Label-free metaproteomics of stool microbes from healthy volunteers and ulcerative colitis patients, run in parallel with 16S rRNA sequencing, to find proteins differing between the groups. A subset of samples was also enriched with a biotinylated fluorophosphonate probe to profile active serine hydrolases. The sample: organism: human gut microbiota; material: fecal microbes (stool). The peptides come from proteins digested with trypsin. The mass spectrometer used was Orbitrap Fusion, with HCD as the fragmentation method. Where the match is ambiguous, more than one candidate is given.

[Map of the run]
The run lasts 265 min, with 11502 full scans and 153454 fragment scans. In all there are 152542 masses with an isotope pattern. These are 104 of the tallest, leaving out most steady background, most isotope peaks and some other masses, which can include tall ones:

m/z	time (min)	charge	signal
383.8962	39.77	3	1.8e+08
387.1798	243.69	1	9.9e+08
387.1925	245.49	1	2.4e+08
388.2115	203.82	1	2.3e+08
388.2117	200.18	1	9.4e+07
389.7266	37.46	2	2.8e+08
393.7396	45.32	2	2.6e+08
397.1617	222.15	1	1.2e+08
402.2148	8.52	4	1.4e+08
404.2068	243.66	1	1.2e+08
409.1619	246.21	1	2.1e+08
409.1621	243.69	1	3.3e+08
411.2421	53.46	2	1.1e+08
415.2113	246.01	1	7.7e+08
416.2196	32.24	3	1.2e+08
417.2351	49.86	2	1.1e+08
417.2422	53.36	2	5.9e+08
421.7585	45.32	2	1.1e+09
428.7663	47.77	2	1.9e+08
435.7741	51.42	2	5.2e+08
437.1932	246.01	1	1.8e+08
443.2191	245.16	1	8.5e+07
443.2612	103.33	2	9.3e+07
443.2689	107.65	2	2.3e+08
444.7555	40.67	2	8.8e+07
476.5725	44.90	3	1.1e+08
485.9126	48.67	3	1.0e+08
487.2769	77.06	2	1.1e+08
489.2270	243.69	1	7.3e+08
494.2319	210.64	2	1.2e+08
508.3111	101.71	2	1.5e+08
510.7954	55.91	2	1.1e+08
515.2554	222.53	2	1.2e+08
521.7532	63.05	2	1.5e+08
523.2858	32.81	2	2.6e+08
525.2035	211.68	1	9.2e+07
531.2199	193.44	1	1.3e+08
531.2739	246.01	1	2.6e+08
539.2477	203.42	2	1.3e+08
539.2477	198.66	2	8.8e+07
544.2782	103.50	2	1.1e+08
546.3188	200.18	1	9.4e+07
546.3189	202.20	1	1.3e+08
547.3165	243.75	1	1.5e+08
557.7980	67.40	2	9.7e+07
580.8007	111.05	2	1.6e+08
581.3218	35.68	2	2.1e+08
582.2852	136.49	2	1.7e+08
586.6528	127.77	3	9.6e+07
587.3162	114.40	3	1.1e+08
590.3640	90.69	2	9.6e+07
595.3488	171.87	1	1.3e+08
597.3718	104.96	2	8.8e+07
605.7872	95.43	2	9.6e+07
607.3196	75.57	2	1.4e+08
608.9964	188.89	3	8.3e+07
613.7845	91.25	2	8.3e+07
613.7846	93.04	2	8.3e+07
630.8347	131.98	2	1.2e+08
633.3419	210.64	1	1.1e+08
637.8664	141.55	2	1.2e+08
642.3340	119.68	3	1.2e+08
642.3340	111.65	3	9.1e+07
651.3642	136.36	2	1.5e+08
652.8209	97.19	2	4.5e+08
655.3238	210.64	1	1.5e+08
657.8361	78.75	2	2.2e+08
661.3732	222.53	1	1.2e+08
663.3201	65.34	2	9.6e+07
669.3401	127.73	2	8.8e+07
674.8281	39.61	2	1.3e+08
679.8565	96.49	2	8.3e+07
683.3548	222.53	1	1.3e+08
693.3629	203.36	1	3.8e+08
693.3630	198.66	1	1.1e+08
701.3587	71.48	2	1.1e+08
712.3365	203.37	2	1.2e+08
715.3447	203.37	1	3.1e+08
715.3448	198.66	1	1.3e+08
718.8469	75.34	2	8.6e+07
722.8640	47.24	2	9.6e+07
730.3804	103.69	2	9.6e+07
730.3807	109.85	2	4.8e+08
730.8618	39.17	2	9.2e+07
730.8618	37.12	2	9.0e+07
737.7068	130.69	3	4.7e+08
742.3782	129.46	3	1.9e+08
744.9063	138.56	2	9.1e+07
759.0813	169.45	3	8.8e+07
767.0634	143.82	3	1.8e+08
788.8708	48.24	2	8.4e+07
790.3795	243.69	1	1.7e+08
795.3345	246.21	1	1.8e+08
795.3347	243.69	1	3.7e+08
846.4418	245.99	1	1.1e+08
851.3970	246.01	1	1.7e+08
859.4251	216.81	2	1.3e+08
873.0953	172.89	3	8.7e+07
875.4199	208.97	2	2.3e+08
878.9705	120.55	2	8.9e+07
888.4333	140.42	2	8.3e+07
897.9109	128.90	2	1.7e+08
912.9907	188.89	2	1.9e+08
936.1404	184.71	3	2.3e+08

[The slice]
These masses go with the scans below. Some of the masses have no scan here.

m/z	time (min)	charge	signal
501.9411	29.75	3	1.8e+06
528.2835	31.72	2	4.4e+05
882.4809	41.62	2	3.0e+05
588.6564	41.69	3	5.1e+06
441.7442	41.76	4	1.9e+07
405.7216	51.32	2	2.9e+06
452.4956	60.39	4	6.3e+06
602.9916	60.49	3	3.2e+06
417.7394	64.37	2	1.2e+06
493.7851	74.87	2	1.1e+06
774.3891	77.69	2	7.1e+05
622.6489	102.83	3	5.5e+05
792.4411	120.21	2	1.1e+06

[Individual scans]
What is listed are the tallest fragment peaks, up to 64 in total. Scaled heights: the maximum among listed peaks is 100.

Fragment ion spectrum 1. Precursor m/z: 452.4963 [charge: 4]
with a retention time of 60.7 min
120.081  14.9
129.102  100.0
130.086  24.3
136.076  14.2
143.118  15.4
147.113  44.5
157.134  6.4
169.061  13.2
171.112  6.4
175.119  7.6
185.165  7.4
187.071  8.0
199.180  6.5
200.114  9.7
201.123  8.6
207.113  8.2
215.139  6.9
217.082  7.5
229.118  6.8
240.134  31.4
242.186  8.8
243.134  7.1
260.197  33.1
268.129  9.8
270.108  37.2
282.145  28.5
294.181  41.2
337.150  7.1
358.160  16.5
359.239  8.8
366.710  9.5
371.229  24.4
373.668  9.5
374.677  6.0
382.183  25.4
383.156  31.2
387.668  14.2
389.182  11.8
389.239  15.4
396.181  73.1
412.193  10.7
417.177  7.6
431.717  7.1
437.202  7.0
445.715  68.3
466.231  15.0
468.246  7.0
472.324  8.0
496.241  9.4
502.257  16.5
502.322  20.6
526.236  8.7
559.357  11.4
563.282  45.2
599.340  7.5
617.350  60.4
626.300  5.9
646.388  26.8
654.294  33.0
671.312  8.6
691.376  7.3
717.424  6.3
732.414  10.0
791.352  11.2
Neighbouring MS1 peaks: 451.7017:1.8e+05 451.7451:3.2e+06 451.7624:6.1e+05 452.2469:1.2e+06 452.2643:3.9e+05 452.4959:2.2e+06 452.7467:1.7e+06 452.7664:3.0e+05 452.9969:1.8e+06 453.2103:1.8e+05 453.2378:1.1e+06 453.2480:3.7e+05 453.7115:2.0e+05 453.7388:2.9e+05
Best hit: (+43.01)-RPDNQHVILKPGDFK, probability 0.85
Fragment assignments:
120.081  14.9 (immonium F)
129.102  100.0 (y1-H2O)
130.086  24.3 (y1-NH3)
136.076  14.2 (none)
143.118  15.4 (none)
147.113  44.5 (y1)
157.134  6.4 (none)
169.061  13.2 (none)
171.112  6.4 (none)
175.119  7.6 (none)
185.165  7.4 (none)
187.071  8.0 (none)
199.180  6.5 (none)
200.114  9.7 (b1)
201.123  8.6 (none)
207.113  8.2 (none)
215.139  6.9 (none)
217.082  7.5 (none)
229.118  6.8 (none)
240.134  31.4 (none)
242.186  8.8 (none)
243.134  7.1 (none)
260.197  33.1 (none)
268.129  9.8 (none)
270.108  37.2 (int PGD)
282.145  28.5 (y5^2+)
294.181  41.2 (y2)
337.150  7.1 (none)
358.160  16.5 (none)
359.239  8.8 (none)
366.710  9.5 (none)
371.229  24.4 (none)
373.668  9.5 (none)
374.677  6.0 (none)
382.183  25.4 (none)
383.156  31.2 (none)
387.668  14.2 (b6-NH3^2+)
389.182  11.8 (none)
389.239  15.4 (none)
396.181  73.1 (b6^2+)
412.193  10.7 (b3)
417.177  7.6 (int PGDF)
431.717  7.1 (none)
437.202  7.0 (b7-NH3^2+)
445.715  68.3 (b7^2+)
466.231  15.0 (y4)
468.246  7.0 (none)
472.324  8.0 (none)
496.241  9.4 (none)
502.257  16.5 (b8^2+)
502.322  20.6 (none)
526.236  8.7 (b4)
559.357  11.4 (none)
563.282  45.2 (y5)
599.340  7.5 (none)
617.350  60.4 (none)
626.300  5.9 (a5)
646.388  26.8 (none)
654.294  33.0 (b5)
671.312  8.6 (none)
691.376  7.3 (y6)
717.424  6.3 (none)
732.414  10.0 (none)
791.352  11.2 (b6)

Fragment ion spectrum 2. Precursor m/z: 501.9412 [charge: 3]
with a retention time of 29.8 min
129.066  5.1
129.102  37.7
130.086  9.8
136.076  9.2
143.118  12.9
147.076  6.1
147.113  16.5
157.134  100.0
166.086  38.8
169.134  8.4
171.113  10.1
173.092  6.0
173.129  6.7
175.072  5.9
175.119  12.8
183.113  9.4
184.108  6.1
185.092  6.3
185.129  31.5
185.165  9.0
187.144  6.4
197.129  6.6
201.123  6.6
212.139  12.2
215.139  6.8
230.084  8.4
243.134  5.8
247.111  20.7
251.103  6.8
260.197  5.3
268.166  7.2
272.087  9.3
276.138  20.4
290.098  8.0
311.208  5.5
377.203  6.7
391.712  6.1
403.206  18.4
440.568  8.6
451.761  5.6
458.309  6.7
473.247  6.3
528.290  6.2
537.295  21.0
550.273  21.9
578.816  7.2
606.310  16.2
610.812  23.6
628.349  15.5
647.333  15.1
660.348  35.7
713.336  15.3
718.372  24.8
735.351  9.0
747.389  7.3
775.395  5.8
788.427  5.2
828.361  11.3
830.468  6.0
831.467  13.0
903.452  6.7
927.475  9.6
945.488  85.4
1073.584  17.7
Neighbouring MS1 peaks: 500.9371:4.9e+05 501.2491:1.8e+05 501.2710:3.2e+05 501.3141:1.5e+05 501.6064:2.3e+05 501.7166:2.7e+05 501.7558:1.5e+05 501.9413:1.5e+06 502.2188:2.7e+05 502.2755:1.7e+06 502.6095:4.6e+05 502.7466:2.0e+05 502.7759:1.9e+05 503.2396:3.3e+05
Best hit: QSLTKDEAEAIIGK picked at isotope +1, probability 0.55
Fragment assignments:
129.066  5.1 (none)
129.102  37.7 (y1-H2O)
130.086  9.8 (y1-NH3)
136.076  9.2 (none)
143.118  12.9 (none)
147.076  6.1 (none)
147.113  16.5 (y1)
157.134  100.0 (none)
166.086  38.8 (none)
169.134  8.4 (none)
171.113  10.1 (none)
173.092  6.0 (none)
173.129  6.7 (none)
175.072  5.9 (none)
175.119  12.8 (none)
183.113  9.4 (none)
184.108  6.1 (none)
185.092  6.3 (none)
185.129  31.5 (none)
185.165  9.0 (none)
187.144  6.4 (none)
197.129  6.6 (none)
201.123  6.6 (none)
212.139  12.2 (none)
215.139  6.8 (none)
230.084  8.4 (none)
243.134  5.8 (none)
247.111  20.7 (none)
251.103  6.8 (none)
260.197  5.3 (none)
268.166  7.2 (none)
272.087  9.3 (none)
276.138  20.4 (none)
290.098  8.0 (none)
311.208  5.5 (none)
377.203  6.7 (none)
391.712  6.1 (none)
403.206  18.4 (none)
440.568  8.6 (none)
451.761  5.6 (none)
458.309  6.7 (none)
473.247  6.3 (y9^2+)
528.290  6.2 (y10-H2O^2+)
537.295  21.0 (y10^2+)
550.273  21.9 (none)
578.816  7.2 (y11-H2O^2+)
606.310  16.2 (none)
610.812  23.6 (none)
628.349  15.5 (none)
647.333  15.1 (none)
660.348  35.7 (none)
713.336  15.3 (none)
718.372  24.8 (none)
735.351  9.0 (none)
747.389  7.3 (none)
775.395  5.8 (none)
788.427  5.2 (none)
828.361  11.3 (none)
830.468  6.0 (y8)
831.467  13.0 (y8 13C)
903.452  6.7 (none)
927.475  9.6 (y9-H2O)
945.488  85.4 (y9)
1073.584  17.7 (y10)

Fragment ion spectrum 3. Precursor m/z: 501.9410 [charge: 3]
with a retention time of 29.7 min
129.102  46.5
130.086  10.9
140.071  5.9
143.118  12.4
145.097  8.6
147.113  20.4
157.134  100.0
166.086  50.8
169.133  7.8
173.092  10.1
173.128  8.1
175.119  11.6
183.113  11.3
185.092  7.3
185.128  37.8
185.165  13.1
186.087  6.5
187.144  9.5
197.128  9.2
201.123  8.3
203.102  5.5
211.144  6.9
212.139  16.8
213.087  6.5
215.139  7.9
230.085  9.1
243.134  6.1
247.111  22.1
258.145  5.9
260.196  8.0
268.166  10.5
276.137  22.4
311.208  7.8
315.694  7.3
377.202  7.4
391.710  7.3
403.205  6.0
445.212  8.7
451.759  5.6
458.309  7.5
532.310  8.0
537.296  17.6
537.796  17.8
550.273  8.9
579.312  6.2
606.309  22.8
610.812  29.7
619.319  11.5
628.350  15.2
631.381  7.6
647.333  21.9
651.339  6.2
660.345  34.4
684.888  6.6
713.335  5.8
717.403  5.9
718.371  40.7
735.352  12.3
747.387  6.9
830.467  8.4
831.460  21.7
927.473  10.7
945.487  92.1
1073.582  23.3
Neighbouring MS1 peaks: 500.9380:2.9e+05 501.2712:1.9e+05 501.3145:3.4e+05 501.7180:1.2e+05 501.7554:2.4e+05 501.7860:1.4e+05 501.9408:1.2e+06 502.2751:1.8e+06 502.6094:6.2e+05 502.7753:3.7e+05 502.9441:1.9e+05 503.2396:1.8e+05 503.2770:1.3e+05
Best hit: QSLTKDEAEAIIGK picked at isotope +1, probability 0.65
Fragment assignments:
129.102  46.5 (y1-H2O)
130.086  10.9 (y1-NH3)
140.071  5.9 (none)
143.118  12.4 (none)
145.097  8.6 (none)
147.113  20.4 (y1)
157.134  100.0 (none)
166.086  50.8 (none)
169.133  7.8 (none)
173.092  10.1 (none)
173.128  8.1 (none)
175.119  11.6 (none)
183.113  11.3 (none)
185.092  7.3 (none)
185.128  37.8 (none)
185.165  13.1 (none)
186.087  6.5 (none)
187.144  9.5 (none)
197.128  9.2 (none)
201.123  8.3 (none)
203.102  5.5 (none)
211.144  6.9 (none)
212.139  16.8 (none)
213.087  6.5 (none)
215.139  7.9 (none)
230.085  9.1 (none)
243.134  6.1 (none)
247.111  22.1 (none)
258.145  5.9 (none)
260.196  8.0 (none)
268.166  10.5 (none)
276.137  22.4 (none)
311.208  7.8 (none)
315.694  7.3 (y6^2+)
377.202  7.4 (none)
391.710  7.3 (none)
403.205  6.0 (none)
445.212  8.7 (none)
451.759  5.6 (none)
458.309  7.5 (none)
532.310  8.0 (none)
537.296  17.6 (y10^2+)
537.796  17.8 (y10^2+ 13C)
550.273  8.9 (none)
579.312  6.2 (none)
606.309  22.8 (none)
610.812  29.7 (none)
619.319  11.5 (none)
628.350  15.2 (none)
631.381  7.6 (none)
647.333  21.9 (none)
651.339  6.2 (none)
660.345  34.4 (none)
684.888  6.6 (none)
713.335  5.8 (none)
717.403  5.9 (none)
718.371  40.7 (none)
735.352  12.3 (none)
747.387  6.9 (none)
830.467  8.4 (y8)
831.460  21.7 (none)
927.473  10.7 (y9-H2O)
945.487  92.1 (y9)
1073.582  23.3 (y10)

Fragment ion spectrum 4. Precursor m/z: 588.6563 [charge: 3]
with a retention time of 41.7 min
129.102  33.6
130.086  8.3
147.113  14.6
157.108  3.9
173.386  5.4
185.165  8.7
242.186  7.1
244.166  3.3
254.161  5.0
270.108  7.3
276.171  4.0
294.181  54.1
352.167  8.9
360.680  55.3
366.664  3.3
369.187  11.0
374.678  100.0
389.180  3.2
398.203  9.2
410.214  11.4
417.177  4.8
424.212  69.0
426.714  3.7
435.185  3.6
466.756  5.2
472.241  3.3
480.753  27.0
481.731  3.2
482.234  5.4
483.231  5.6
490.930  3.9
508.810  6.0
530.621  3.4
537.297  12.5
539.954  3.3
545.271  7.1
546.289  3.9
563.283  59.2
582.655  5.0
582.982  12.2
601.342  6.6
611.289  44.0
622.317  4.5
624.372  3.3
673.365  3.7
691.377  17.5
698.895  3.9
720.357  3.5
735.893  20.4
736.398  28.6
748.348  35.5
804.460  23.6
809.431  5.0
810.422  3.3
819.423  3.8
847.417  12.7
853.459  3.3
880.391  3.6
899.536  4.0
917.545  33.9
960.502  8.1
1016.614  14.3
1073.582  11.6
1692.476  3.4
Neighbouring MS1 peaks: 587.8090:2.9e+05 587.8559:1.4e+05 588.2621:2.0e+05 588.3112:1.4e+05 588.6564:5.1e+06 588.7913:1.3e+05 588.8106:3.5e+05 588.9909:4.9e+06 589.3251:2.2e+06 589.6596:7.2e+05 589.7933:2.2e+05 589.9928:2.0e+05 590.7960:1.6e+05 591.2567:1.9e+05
Relative to scan 1, the neutral mass is about 43.01 Da lighter. Recurring here: scan 1's y1, y2, y5 and y6. Moved by the same mass, divided by the ion's charge: that scan's b3 to 369.187, b4 to 483.231, b5 to 611.289, b6 to 748.348, b6^2+ to 374.678.
Best hit: RPDNQHVILKPGDFK, probability 0.99
Fragment assignments:
129.102  33.6 (y1-H2O)
130.086  8.3 (y1-NH3)
147.113  14.6 (y1)
157.108  3.9 (none)
173.386  5.4 (none)
185.165  8.7 (none)
242.186  7.1 (int LK)
244.166  3.3 (none)
254.161  5.0 (b2)
270.108  7.3 (int PGD)
276.171  4.0 (y2-H2O)
294.181  54.1 (y2)
352.167  8.9 (none)
360.680  55.3 (none)
366.664  3.3 (none)
369.187  11.0 (b3)
374.678  100.0 (b6^2+)
389.180  3.2 (none)
398.203  9.2 (int KPGD)
410.214  11.4 (none)
417.177  4.8 (int PGDF)
424.212  69.0 (b7^2+)
426.714  3.7 (none)
435.185  3.6 (none)
466.756  5.2 (none)
472.241  3.3 (b8-NH3^2+)
480.753  27.0 (b8^2+)
481.731  3.2 (none)
482.234  5.4 (none)
483.231  5.6 (b4)
490.930  3.9 (none)
508.810  6.0 (y9^2+)
530.621  3.4 (none)
537.297  12.5 (b9^2+)
539.954  3.3 (none)
545.271  7.1 (y5-H2O)
546.289  3.9 (none)
563.283  59.2 (y5)
582.655  5.0 (parent-H2O^3+)
582.982  12.2 (parent-NH3^3+)
601.342  6.6 (b10^2+)
611.289  44.0 (b5)
622.317  4.5 (none)
624.372  3.3 (none)
673.365  3.7 (y6-H2O)
691.377  17.5 (y6)
698.895  3.9 (none)
720.357  3.5 (a6)
735.893  20.4 (b13^2+)
736.398  28.6 (b13^2+ 13C)
748.348  35.5 (b6)
804.460  23.6 (y7)
809.431  5.0 (b14^2+)
810.422  3.3 (none)
819.423  3.8 (a7)
847.417  12.7 (b7)
853.459  3.3 (none)
880.391  3.6 (none)
899.536  4.0 (y8-H2O)
917.545  33.9 (y8)
960.502  8.1 (b8)
1016.614  14.3 (y9)
1073.582  11.6 (b9)
1692.476  3.4 (none)

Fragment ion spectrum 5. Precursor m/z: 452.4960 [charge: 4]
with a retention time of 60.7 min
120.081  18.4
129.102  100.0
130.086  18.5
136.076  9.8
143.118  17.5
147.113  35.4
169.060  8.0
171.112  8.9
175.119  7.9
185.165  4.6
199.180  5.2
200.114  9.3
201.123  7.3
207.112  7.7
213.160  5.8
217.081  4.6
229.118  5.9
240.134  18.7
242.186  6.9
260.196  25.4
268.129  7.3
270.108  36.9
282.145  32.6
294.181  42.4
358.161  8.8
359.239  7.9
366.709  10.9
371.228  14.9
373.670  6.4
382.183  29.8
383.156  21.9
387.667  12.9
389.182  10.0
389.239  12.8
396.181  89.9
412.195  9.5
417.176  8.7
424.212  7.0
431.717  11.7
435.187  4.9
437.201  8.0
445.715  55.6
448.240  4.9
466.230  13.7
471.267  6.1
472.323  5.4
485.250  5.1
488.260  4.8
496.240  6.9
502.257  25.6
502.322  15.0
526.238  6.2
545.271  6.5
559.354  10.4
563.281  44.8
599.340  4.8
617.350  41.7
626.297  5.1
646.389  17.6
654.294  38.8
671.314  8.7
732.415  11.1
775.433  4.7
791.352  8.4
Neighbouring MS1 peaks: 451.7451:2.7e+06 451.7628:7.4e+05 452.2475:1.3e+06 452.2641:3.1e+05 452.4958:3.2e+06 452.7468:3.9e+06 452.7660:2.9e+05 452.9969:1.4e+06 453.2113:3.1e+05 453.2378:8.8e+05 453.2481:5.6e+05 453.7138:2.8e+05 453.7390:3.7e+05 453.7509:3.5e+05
The same precursor as scan 1 and at about the same time. Recurring here: scan 1's b6^2+, b7^2+, b8^2+, y1, y2, y4, y5 and y5^2+.
Best hit: (+43.01)-RPDNQHVILKPGDFK, probability 0.85
Fragment assignments:
120.081  18.4 (immonium F)
129.102  100.0 (y1-H2O)
130.086  18.5 (y1-NH3)
136.076  9.8 (none)
143.118  17.5 (none)
147.113  35.4 (y1)
169.060  8.0 (none)
171.112  8.9 (none)
175.119  7.9 (none)
185.165  4.6 (int VI-CO)
199.180  5.2 (none)
200.114  9.3 (b1)
201.123  7.3 (none)
207.112  7.7 (none)
213.160  5.8 (int VI)
217.081  4.6 (none)
229.118  5.9 (none)
240.134  18.7 (none)
242.186  6.9 (int LK)
260.196  25.4 (none)
268.129  7.3 (none)
270.108  36.9 (int PGD)
282.145  32.6 (y5^2+)
294.181  42.4 (y2)
358.161  8.8 (none)
359.239  7.9 (none)
366.709  10.9 (none)
371.228  14.9 (none)
373.670  6.4 (none)
382.183  29.8 (none)
383.156  21.9 (none)
387.667  12.9 (b6-NH3^2+)
389.182  10.0 (none)
389.239  12.8 (none)
396.181  89.9 (b6^2+)
412.195  9.5 (b3)
417.176  8.7 (int PGDF)
424.212  7.0 (none)
431.717  11.7 (none)
435.187  4.9 (none)
437.201  8.0 (b7-NH3^2+)
445.715  55.6 (b7^2+)
448.240  4.9 (parent-NH3^4+)
466.230  13.7 (y4)
471.267  6.1 (none)
472.323  5.4 (none)
485.250  5.1 (none)
488.260  4.8 (none)
496.240  6.9 (none)
502.257  25.6 (b8^2+)
502.322  15.0 (none)
526.238  6.2 (b4)
545.271  6.5 (y5-H2O)
559.354  10.4 (none)
563.281  44.8 (y5)
599.340  4.8 (none)
617.350  41.7 (none)
626.297  5.1 (a5)
646.389  17.6 (none)
654.294  38.8 (b5)
671.314  8.7 (none)
732.415  11.1 (none)
775.433  4.7 (none)
791.352  8.4 (b6)

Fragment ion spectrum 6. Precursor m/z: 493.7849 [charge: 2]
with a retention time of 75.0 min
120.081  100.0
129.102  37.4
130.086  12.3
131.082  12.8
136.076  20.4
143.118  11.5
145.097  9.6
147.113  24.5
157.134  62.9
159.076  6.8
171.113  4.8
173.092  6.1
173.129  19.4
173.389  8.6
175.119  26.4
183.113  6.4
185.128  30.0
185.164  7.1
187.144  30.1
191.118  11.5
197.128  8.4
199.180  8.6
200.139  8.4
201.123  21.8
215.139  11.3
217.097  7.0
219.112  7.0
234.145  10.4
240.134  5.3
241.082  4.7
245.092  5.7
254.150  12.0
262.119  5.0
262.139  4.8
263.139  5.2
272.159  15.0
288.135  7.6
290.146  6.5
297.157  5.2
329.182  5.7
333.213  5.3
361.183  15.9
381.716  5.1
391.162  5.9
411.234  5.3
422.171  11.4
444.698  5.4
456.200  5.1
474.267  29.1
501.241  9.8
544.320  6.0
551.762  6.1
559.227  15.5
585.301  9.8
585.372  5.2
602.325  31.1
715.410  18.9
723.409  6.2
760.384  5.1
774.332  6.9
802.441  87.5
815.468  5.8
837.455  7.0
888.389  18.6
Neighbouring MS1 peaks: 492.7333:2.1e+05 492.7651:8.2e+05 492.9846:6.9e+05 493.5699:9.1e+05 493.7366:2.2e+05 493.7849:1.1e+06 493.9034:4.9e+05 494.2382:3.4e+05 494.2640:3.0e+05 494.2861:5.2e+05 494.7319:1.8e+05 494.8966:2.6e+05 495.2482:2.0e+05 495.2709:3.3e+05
Best hit: ALSLQLADR, probability 0.99
Fragment assignments:
120.081  100.0 (none)
129.102  37.4 (none)
130.086  12.3 (none)
131.082  12.8 (none)
136.076  20.4 (none)
143.118  11.5 (none)
145.097  9.6 (none)
147.113  24.5 (none)
157.134  62.9 (a2)
159.076  6.8 (none)
171.113  4.8 (none)
173.092  6.1 (none)
173.129  19.4 (none)
173.389  8.6 (none)
175.119  26.4 (y1)
183.113  6.4 (none)
185.128  30.0 (b2)
185.164  7.1 (none)
187.144  30.1 (none)
191.118  11.5 (none)
197.128  8.4 (none)
199.180  8.6 (none)
200.139  8.4 (none)
201.123  21.8 (none)
215.139  11.3 (none)
217.097  7.0 (none)
219.112  7.0 (none)
234.145  10.4 (none)
240.134  5.3 (none)
241.082  4.7 (none)
245.092  5.7 (none)
254.150  12.0 (b3-H2O)
262.119  5.0 (none)
262.139  4.8 (none)
263.139  5.2 (none)
272.159  15.0 (b3)
288.135  7.6 (none)
290.146  6.5 (y2)
297.157  5.2 (none)
329.182  5.7 (int SLQ)
333.213  5.3 (none)
361.183  15.9 (y3)
381.716  5.1 (none)
391.162  5.9 (none)
411.234  5.3 (none)
422.171  11.4 (none)
444.698  5.4 (none)
456.200  5.1 (none)
474.267  29.1 (y4)
501.241  9.8 (none)
544.320  6.0 (none)
551.762  6.1 (none)
559.227  15.5 (none)
585.301  9.8 (y5-NH3)
585.372  5.2 (none)
602.325  31.1 (y5)
715.410  18.9 (y6)
723.409  6.2 (none)
760.384  5.1 (none)
774.332  6.9 (none)
802.441  87.5 (y7)
815.468  5.8 (none)
837.455  7.0 (none)
888.389  18.6 (none)

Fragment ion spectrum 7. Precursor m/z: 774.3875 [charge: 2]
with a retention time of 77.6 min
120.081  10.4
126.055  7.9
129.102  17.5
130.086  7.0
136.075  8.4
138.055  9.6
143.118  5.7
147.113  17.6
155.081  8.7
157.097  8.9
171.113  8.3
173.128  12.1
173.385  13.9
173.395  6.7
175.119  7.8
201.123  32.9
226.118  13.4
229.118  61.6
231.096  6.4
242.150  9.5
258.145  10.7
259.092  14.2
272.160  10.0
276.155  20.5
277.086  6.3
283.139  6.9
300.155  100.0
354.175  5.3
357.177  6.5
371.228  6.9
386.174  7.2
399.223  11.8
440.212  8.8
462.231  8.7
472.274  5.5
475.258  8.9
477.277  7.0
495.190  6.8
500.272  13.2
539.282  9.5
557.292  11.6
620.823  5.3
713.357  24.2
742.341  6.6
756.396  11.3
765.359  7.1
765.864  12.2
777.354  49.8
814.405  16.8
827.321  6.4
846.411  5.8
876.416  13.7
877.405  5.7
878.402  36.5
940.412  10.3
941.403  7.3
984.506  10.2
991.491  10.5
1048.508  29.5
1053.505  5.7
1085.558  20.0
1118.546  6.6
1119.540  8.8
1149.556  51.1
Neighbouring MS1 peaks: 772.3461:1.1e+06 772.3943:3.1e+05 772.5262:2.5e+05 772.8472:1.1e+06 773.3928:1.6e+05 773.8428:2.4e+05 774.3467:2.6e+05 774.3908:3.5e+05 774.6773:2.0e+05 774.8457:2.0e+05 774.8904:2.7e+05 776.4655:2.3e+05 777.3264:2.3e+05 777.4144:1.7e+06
Best hit: DLAVTGITPM(+15.99)ASNGGK, probability 0.99
Fragment assignments:
120.081  10.4 (none)
126.055  7.9 (none)
129.102  17.5 (y1-H2O)
130.086  7.0 (y1-NH3)
136.075  8.4 (none)
138.055  9.6 (none)
143.118  5.7 (int AV-CO)
147.113  17.6 (y1)
155.081  8.7 (none)
157.097  8.9 (none)
171.113  8.3 (int AV)
173.128  12.1 (none)
173.385  13.9 (none)
173.395  6.7 (none)
175.119  7.8 (none)
201.123  32.9 (a2)
226.118  13.4 (none)
229.118  61.6 (b2)
231.096  6.4 (none)
242.150  9.5 (none)
258.145  10.7 (int VTG)
259.092  14.2 (none)
272.160  10.0 (a3)
276.155  20.5 (none)
277.086  6.3 (none)
283.139  6.9 (none)
300.155  100.0 (b3)
354.175  5.3 (none)
357.177  6.5 (none)
371.228  6.9 (a4)
386.174  7.2 (none)
399.223  11.8 (b4)
440.212  8.8 (none)
462.231  8.7 (y5)
472.274  5.5 (a5)
475.258  8.9 (none)
477.277  7.0 (none)
495.190  6.8 (none)
500.272  13.2 (b5)
539.282  9.5 (b6-H2O)
557.292  11.6 (b6)
620.823  5.3 (none)
713.357  24.2 (y8-CH4SO)
742.341  6.6 (none)
756.396  11.3 (none)
765.359  7.1 (none)
765.864  12.2 (none)
777.354  49.8 (y8)
814.405  16.8 (y9-CH4SO)
827.321  6.4 (none)
846.411  5.8 (none)
876.416  13.7 (none)
877.405  5.7 (none)
878.402  36.5 (y9)
940.412  10.3 (none)
941.403  7.3 (none)
984.506  10.2 (y11-CH4SO)
991.491  10.5 (y10)
1048.508  29.5 (y11)
1053.505  5.7 (none)
1085.558  20.0 (y12-CH4SO)
1118.546  6.6 (none)
1119.540  8.8 (none)
1149.556  51.1 (y12)

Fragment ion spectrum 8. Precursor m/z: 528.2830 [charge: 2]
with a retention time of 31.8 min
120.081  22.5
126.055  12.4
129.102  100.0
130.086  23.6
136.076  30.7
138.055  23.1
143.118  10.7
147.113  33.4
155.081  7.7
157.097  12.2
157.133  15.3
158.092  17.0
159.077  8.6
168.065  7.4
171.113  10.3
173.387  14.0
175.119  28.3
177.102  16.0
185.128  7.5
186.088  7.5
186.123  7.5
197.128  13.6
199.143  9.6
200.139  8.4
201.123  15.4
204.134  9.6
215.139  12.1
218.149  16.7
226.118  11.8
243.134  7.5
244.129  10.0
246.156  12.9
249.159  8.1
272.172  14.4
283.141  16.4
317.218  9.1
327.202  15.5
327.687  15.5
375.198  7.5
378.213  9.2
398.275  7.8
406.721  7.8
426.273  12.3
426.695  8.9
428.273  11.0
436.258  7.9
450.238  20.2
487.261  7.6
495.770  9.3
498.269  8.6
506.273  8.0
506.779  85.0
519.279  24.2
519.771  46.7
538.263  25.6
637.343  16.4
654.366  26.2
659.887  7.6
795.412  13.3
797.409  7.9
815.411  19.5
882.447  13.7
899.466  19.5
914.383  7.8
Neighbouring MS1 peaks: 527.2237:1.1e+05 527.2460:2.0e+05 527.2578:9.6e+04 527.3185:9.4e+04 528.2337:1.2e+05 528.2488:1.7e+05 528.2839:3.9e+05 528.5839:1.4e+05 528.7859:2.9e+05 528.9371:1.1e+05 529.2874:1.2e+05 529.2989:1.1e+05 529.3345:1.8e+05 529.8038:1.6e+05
Best hit: (+43.01)-ISGTPERPR, probability 0.90
Fragment assignments:
120.081  22.5 (none)
126.055  12.4 (none)
129.102  100.0 (a1)
130.086  23.6 (none)
136.076  30.7 (none)
138.055  23.1 (none)
143.118  10.7 (none)
147.113  33.4 (none)
155.081  7.7 (none)
157.097  12.2 (b1)
157.133  15.3 (none)
158.092  17.0 (y1-NH3)
159.077  8.6 (int GT)
168.065  7.4 (none)
171.113  10.3 (none)
173.387  14.0 (none)
175.119  28.3 (y1)
177.102  16.0 (none)
185.128  7.5 (none)
186.088  7.5 (none)
186.123  7.5 (none)
197.128  13.6 (none)
199.143  9.6 (none)
200.139  8.4 (none)
201.123  15.4 (none)
204.134  9.6 (none)
215.139  12.1 (none)
218.149  16.7 (none)
226.118  11.8 (b2-H2O)
243.134  7.5 (none)
244.129  10.0 (b2)
246.156  12.9 (none)
249.159  8.1 (none)
272.172  14.4 (y2)
283.141  16.4 (b3-H2O)
317.218  9.1 (none)
327.202  15.5 (none)
327.687  15.5 (y5^2+)
375.198  7.5 (none)
378.213  9.2 (y6^2+)
398.275  7.8 (none)
406.721  7.8 (y7^2+)
426.273  12.3 (none)
426.695  8.9 (none)
428.273  11.0 (y3)
436.258  7.9 (none)
450.238  20.2 (y8^2+)
487.261  7.6 (none)
495.770  9.3 (none)
498.269  8.6 (none)
506.273  8.0 (none)
506.779  85.0 (none)
519.279  24.2 (parent-H2O^2+)
519.771  46.7 (parent-NH3^2+)
538.263  25.6 (none)
637.343  16.4 (y5-NH3)
654.366  26.2 (y5)
659.887  7.6 (none)
795.412  13.3 (y7-NH3)
797.409  7.9 (none)
815.411  19.5 (none)
882.447  13.7 (y8-NH3)
899.466  19.5 (y8)
914.383  7.8 (none)

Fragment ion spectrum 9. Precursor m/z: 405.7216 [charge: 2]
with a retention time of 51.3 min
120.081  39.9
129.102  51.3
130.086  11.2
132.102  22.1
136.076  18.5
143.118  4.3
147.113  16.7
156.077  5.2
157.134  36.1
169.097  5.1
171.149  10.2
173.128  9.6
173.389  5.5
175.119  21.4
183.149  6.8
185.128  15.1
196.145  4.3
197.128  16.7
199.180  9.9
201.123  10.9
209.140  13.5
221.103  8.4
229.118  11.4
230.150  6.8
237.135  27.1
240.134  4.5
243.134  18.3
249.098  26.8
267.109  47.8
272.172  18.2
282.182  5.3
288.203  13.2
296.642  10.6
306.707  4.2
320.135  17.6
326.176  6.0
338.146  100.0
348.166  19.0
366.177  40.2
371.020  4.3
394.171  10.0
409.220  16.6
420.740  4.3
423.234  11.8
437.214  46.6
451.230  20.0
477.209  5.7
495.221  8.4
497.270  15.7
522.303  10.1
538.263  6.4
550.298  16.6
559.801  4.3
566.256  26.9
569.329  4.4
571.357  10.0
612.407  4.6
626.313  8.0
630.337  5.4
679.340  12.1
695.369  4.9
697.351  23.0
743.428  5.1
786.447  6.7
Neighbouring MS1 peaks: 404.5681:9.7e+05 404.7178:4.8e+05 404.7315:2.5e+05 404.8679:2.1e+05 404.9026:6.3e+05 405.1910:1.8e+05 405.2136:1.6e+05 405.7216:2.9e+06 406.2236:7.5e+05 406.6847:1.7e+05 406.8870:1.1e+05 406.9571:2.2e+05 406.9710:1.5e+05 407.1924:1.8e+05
Best hit: LAEHVEL, probability 0.99
Fragment assignments:
120.081  39.9 (none)
129.102  51.3 (none)
130.086  11.2 (none)
132.102  22.1 (y1)
136.076  18.5 (none)
143.118  4.3 (none)
147.113  16.7 (none)
156.077  5.2 (none)
157.134  36.1 (a2)
169.097  5.1 (none)
171.149  10.2 (none)
173.128  9.6 (none)
173.389  5.5 (none)
175.119  21.4 (none)
183.149  6.8 (none)
185.128  15.1 (b2)
196.145  4.3 (none)
197.128  16.7 (none)
199.180  9.9 (none)
201.123  10.9 (none)
209.140  13.5 (none)
221.103  8.4 (none)
229.118  11.4 (none)
230.150  6.8 (none)
237.135  27.1 (none)
240.134  4.5 (y4-H2O^2+)
243.134  18.3 (y2-H2O)
249.098  26.8 (none)
267.109  47.8 (none)
272.172  18.2 (none)
282.182  5.3 (none)
288.203  13.2 (none)
296.642  10.6 (none)
306.707  4.2 (none)
320.135  17.6 (none)
326.176  6.0 (none)
338.146  100.0 (none)
348.166  19.0 (none)
366.177  40.2 (none)
371.020  4.3 (none)
394.171  10.0 (none)
409.220  16.6 (none)
420.740  4.3 (none)
423.234  11.8 (a4)
437.214  46.6 (none)
451.230  20.0 (b4)
477.209  5.7 (none)
495.221  8.4 (none)
497.270  15.7 (y4)
522.303  10.1 (a5)
538.263  6.4 (none)
550.298  16.6 (b5)
559.801  4.3 (none)
566.256  26.9 (none)
569.329  4.4 (none)
571.357  10.0 (none)
612.407  4.6 (none)
626.313  8.0 (y5)
630.337  5.4 (none)
679.340  12.1 (b6)
695.369  4.9 (none)
697.351  23.0 (y6)
743.428  5.1 (none)
786.447  6.7 (none)

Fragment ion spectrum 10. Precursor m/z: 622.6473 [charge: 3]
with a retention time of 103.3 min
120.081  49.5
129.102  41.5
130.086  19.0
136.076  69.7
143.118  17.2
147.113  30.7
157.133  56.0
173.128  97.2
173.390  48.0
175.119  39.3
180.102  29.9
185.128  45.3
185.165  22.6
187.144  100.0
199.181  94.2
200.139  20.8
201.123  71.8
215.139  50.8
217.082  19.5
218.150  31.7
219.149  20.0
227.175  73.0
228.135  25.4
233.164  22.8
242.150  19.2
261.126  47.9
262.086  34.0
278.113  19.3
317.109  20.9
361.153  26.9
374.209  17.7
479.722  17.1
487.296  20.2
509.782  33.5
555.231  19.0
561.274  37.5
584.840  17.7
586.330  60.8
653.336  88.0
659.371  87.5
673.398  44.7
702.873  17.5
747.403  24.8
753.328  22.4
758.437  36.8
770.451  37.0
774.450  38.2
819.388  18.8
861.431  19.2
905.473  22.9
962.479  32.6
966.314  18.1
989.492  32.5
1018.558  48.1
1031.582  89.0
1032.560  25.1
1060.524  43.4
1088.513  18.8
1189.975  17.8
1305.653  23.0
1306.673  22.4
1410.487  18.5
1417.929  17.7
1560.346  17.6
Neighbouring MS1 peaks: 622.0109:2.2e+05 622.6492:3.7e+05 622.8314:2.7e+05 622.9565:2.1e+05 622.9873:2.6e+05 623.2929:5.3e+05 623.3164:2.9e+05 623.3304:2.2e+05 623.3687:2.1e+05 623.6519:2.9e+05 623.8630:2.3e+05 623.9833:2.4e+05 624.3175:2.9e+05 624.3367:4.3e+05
Best hit: SLM(+15.99)NVPFVTGDKDLDAK, probability 0.95
Fragment assignments:
120.081  49.5 (immonium F)
129.102  41.5 (y1-H2O)
130.086  19.0 (y1-NH3)
136.076  69.7 (none)
143.118  17.2 (none)
147.113  30.7 (y1)
157.133  56.0 (none)
173.128  97.2 (a2)
173.390  48.0 (none)
175.119  39.3 (none)
180.102  29.9 (none)
185.128  45.3 (none)
185.165  22.6 (none)
187.144  100.0 (none)
199.181  94.2 (none)
200.139  20.8 (y2-H2O)
201.123  71.8 (b2)
215.139  50.8 (none)
217.082  19.5 (none)
218.150  31.7 (y2)
219.149  20.0 (none)
227.175  73.0 (none)
228.135  25.4 (none)
233.164  22.8 (none)
242.150  19.2 (none)
261.126  47.9 (none)
262.086  34.0 (none)
278.113  19.3 (none)
317.109  20.9 (none)
361.153  26.9 (int M(+15.99)NV)
374.209  17.7 (none)
479.722  17.1 (none)
487.296  20.2 (none)
509.782  33.5 (none)
555.231  19.0 (none)
561.274  37.5 (b5)
584.840  17.7 (none)
586.330  60.8 (none)
653.336  88.0 (b12^2+)
659.371  87.5 (none)
673.398  44.7 (none)
702.873  17.5 (y13^2+)
747.403  24.8 (none)
753.328  22.4 (none)
758.437  36.8 (none)
770.451  37.0 (none)
774.450  38.2 (none)
819.388  18.8 (none)
861.431  19.2 (y8)
905.473  22.9 (none)
962.479  32.6 (y9)
966.314  18.1 (none)
989.492  32.5 (none)
1018.558  48.1 (none)
1031.582  89.0 (none)
1032.560  25.1 (none)
1060.524  43.4 (none)
1088.513  18.8 (none)
1189.975  17.8 (none)
1305.653  23.0 (b12)
1306.673  22.4 (none)
1410.487  18.5 (none)
1417.929  17.7 (none)
1560.346  17.6 (none)

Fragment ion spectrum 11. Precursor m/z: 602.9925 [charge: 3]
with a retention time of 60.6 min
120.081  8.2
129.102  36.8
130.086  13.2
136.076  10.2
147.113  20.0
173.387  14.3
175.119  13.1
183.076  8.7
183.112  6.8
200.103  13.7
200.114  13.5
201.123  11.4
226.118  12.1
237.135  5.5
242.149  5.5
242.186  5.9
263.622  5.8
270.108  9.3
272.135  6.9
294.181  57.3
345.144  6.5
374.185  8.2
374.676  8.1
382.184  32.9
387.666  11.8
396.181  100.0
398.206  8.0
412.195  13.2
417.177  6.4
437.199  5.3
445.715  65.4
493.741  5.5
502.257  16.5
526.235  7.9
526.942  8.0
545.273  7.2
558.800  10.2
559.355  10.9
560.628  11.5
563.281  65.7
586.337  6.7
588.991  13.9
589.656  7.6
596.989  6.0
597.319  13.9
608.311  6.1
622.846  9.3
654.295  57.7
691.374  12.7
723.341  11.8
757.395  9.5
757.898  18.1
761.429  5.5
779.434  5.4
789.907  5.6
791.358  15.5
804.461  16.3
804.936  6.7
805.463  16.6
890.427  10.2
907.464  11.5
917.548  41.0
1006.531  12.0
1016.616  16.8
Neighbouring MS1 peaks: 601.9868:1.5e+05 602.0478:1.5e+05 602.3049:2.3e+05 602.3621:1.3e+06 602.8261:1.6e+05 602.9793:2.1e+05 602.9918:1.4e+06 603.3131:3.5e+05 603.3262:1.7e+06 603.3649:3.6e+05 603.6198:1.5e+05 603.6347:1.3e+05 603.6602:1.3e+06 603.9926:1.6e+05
Same neutral mass as scan 1, in a different charge state and at about the same time. Recurring here: that scan's b6, b6^2+, b7^2+, b8^2+, y1, y2, y5 and y6.
Best hit: (+43.01)-RPDNQHVILKPGDFK, probability 0.85
Fragment assignments:
120.081  8.2 (immonium F)
129.102  36.8 (y1-H2O)
130.086  13.2 (y1-NH3)
136.076  10.2 (none)
147.113  20.0 (y1)
173.387  14.3 (none)
175.119  13.1 (none)
183.076  8.7 (none)
183.112  6.8 (none)
200.103  13.7 (none)
200.114  13.5 (b1)
201.123  11.4 (none)
226.118  12.1 (none)
237.135  5.5 (int HV)
242.149  5.5 (none)
242.186  5.9 (int LK)
263.622  5.8 (b4^2+)
270.108  9.3 (int PGD)
272.135  6.9 (none)
294.181  57.3 (y2)
345.144  6.5 (none)
374.185  8.2 (none)
374.676  8.1 (none)
382.184  32.9 (none)
387.666  11.8 (b6-NH3^2+)
396.181  100.0 (b6^2+)
398.206  8.0 (int KPGD)
412.195  13.2 (b3)
417.177  6.4 (int PGDF)
437.199  5.3 (b7-NH3^2+)
445.715  65.4 (b7^2+)
493.741  5.5 (b8-NH3^2+)
502.257  16.5 (b8^2+)
526.235  7.9 (b4)
526.942  8.0 (none)
545.273  7.2 (y5-H2O)
558.800  10.2 (b9^2+)
559.355  10.9 (none)
560.628  11.5 (none)
563.281  65.7 (y5)
586.337  6.7 (none)
588.991  13.9 (none)
589.656  7.6 (none)
596.989  6.0 (parent-H2O^3+)
597.319  13.9 (parent-NH3^3+)
608.311  6.1 (none)
622.846  9.3 (b10^2+)
654.295  57.7 (b5)
691.374  12.7 (y6)
723.341  11.8 (none)
757.395  9.5 (b13^2+)
757.898  18.1 (none)
761.429  5.5 (none)
779.434  5.4 (none)
789.907  5.6 (none)
791.358  15.5 (b6)
804.461  16.3 (y7)
804.936  6.7 (none)
805.463  16.6 (y7 13C)
890.427  10.2 (b7)
907.464  11.5 (none)
917.548  41.0 (y8)
1006.531  12.0 (none)
1016.616  16.8 (y9)

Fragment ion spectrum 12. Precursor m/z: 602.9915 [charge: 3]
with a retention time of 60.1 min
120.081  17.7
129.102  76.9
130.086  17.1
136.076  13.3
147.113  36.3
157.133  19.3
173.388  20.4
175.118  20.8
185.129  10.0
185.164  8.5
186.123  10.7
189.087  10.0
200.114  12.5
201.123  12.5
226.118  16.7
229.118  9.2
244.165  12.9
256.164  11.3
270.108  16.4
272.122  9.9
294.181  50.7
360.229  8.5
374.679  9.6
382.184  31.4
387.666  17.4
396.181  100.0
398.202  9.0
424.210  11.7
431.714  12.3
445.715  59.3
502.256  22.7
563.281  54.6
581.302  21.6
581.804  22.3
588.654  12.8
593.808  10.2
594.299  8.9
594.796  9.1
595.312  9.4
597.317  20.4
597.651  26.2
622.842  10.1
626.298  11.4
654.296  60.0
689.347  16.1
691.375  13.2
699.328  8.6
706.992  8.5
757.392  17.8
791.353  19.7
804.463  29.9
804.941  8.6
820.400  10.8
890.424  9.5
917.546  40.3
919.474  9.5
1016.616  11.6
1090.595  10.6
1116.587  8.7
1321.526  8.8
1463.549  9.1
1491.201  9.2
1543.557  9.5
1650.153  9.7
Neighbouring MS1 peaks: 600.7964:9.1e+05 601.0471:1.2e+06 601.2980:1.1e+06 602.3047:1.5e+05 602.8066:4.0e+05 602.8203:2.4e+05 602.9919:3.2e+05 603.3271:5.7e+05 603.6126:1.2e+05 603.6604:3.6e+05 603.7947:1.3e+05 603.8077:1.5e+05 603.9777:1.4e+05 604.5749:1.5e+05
The same neutral mass as scan 5, at another charge. The peaks in common include that scan's b5, b6, b6^2+, b7^2+, b8^2+, y1, y2 and y5.
Best hit: (+43.01)-RPDNQHVILKPGDFK, probability 0.80
Fragment assignments:
120.081  17.7 (immonium F)
129.102  76.9 (y1-H2O)
130.086  17.1 (y1-NH3)
136.076  13.3 (none)
147.113  36.3 (y1)
157.133  19.3 (none)
173.388  20.4 (none)
175.118  20.8 (none)
185.129  10.0 (none)
185.164  8.5 (none)
186.123  10.7 (none)
189.087  10.0 (none)
200.114  12.5 (b1)
201.123  12.5 (none)
226.118  16.7 (none)
229.118  9.2 (none)
244.165  12.9 (none)
256.164  11.3 (none)
270.108  16.4 (int PGD)
272.122  9.9 (none)
294.181  50.7 (y2)
360.229  8.5 (none)
374.679  9.6 (none)
382.184  31.4 (none)
387.666  17.4 (b6-NH3^2+)
396.181  100.0 (b6^2+)
398.202  9.0 (int KPGD)
424.210  11.7 (none)
431.714  12.3 (none)
445.715  59.3 (b7^2+)
502.256  22.7 (b8^2+)
563.281  54.6 (y5)
581.302  21.6 (none)
581.804  22.3 (none)
588.654  12.8 (none)
593.808  10.2 (none)
594.299  8.9 (none)
594.796  9.1 (none)
595.312  9.4 (none)
597.317  20.4 (parent-NH3^3+)
597.651  26.2 (parent-NH3^3+ 13C)
622.842  10.1 (b10^2+)
626.298  11.4 (a5)
654.296  60.0 (b5)
689.347  16.1 (none)
691.375  13.2 (y6)
699.328  8.6 (none)
706.992  8.5 (none)
757.392  17.8 (b13^2+)
791.353  19.7 (b6)
804.463  29.9 (y7)
804.941  8.6 (none)
820.400  10.8 (none)
890.424  9.5 (b7)
917.546  40.3 (y8)
919.474  9.5 (none)
1016.616  11.6 (y9)
1090.595  10.6 (none)
1116.587  8.7 (b9)
1321.526  8.8 (none)
1463.549  9.1 (none)
1491.201  9.2 (none)
1543.557  9.5 (none)
1650.153  9.7 (none)

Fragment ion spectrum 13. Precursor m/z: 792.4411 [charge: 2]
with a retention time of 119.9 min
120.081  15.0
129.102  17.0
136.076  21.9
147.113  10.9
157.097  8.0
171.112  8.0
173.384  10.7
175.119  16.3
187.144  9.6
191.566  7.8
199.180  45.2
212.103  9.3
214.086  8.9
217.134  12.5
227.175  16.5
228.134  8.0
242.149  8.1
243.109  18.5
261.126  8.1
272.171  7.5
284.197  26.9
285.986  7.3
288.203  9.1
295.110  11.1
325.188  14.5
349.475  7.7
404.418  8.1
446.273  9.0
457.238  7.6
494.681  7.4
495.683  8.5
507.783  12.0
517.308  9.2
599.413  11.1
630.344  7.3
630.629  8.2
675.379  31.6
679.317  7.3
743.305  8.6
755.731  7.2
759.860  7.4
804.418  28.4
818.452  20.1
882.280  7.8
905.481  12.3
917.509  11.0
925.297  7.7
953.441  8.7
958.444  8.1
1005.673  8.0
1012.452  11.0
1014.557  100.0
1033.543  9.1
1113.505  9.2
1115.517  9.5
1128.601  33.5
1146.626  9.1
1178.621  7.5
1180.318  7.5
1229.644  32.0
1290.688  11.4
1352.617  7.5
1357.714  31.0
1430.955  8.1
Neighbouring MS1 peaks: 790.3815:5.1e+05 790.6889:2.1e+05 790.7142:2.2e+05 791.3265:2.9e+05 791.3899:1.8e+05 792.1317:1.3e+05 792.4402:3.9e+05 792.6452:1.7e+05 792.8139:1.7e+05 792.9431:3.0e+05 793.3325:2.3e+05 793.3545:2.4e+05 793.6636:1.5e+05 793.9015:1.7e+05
Best hit: IIGATNPLESAAGTIR, probability 0.99
Fragment assignments:
120.081  15.0 (none)
129.102  17.0 (none)
136.076  21.9 (none)
147.113  10.9 (none)
157.097  8.0 (none)
171.112  8.0 (int IG)
173.384  10.7 (none)
175.119  16.3 (y1)
187.144  9.6 (none)
191.566  7.8 (none)
199.180  45.2 (a2)
212.103  9.3 (int NP)
214.086  8.9 (none)
217.134  12.5 (none)
227.175  16.5 (b2)
228.134  8.0 (none)
242.149  8.1 (int IGA)
243.109  18.5 (none)
261.126  8.1 (none)
272.171  7.5 (none)
284.197  26.9 (b3)
285.986  7.3 (none)
288.203  9.1 (y2)
295.110  11.1 (none)
325.188  14.5 (int NPL)
349.475  7.7 (none)
404.418  8.1 (none)
446.273  9.0 (y4)
457.238  7.6 (none)
494.681  7.4 (none)
495.683  8.5 (none)
507.783  12.0 (y10^2+)
517.308  9.2 (y5)
599.413  11.1 (none)
630.344  7.3 (none)
630.629  8.2 (none)
675.379  31.6 (y7)
679.317  7.3 (none)
743.305  8.6 (none)
755.731  7.2 (none)
759.860  7.4 (none)
804.418  28.4 (y8)
818.452  20.1 (none)
882.280  7.8 (none)
905.481  12.3 (none)
917.509  11.0 (y9)
925.297  7.7 (none)
953.441  8.7 (none)
958.444  8.1 (none)
1005.673  8.0 (none)
1012.452  11.0 (none)
1014.557  100.0 (y10)
1033.543  9.1 (none)
1113.505  9.2 (none)
1115.517  9.5 (none)
1128.601  33.5 (y11)
1146.626  9.1 (none)
1178.621  7.5 (none)
1180.318  7.5 (none)
1229.644  32.0 (y12)
1290.688  11.4 (none)
1352.617  7.5 (none)
1357.714  31.0 (y14)
1430.955  8.1 (none)

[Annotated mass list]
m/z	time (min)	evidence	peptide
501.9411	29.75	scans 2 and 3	QSLTKDEAEAIIGK picked at isotope +1 (uncertain)
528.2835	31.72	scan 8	(+43.01)-ISGTPERPR
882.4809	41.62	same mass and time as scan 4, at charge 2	RPDNQHVILKPGDFK
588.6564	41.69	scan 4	RPDNQHVILKPGDFK
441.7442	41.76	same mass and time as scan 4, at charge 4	RPDNQHVILKPGDFK
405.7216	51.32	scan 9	LAEHVEL
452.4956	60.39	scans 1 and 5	(+43.01)-RPDNQHVILKPGDFK
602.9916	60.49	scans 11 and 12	(+43.01)-RPDNQHVILKPGDFK
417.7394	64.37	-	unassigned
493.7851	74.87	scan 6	ALSLQLADR
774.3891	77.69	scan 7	DLAVTGITPM(+15.99)ASNGGK
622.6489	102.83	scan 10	SLM(+15.99)NVPFVTGDKDLDAK
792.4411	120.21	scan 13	IIGATNPLESAAGTIR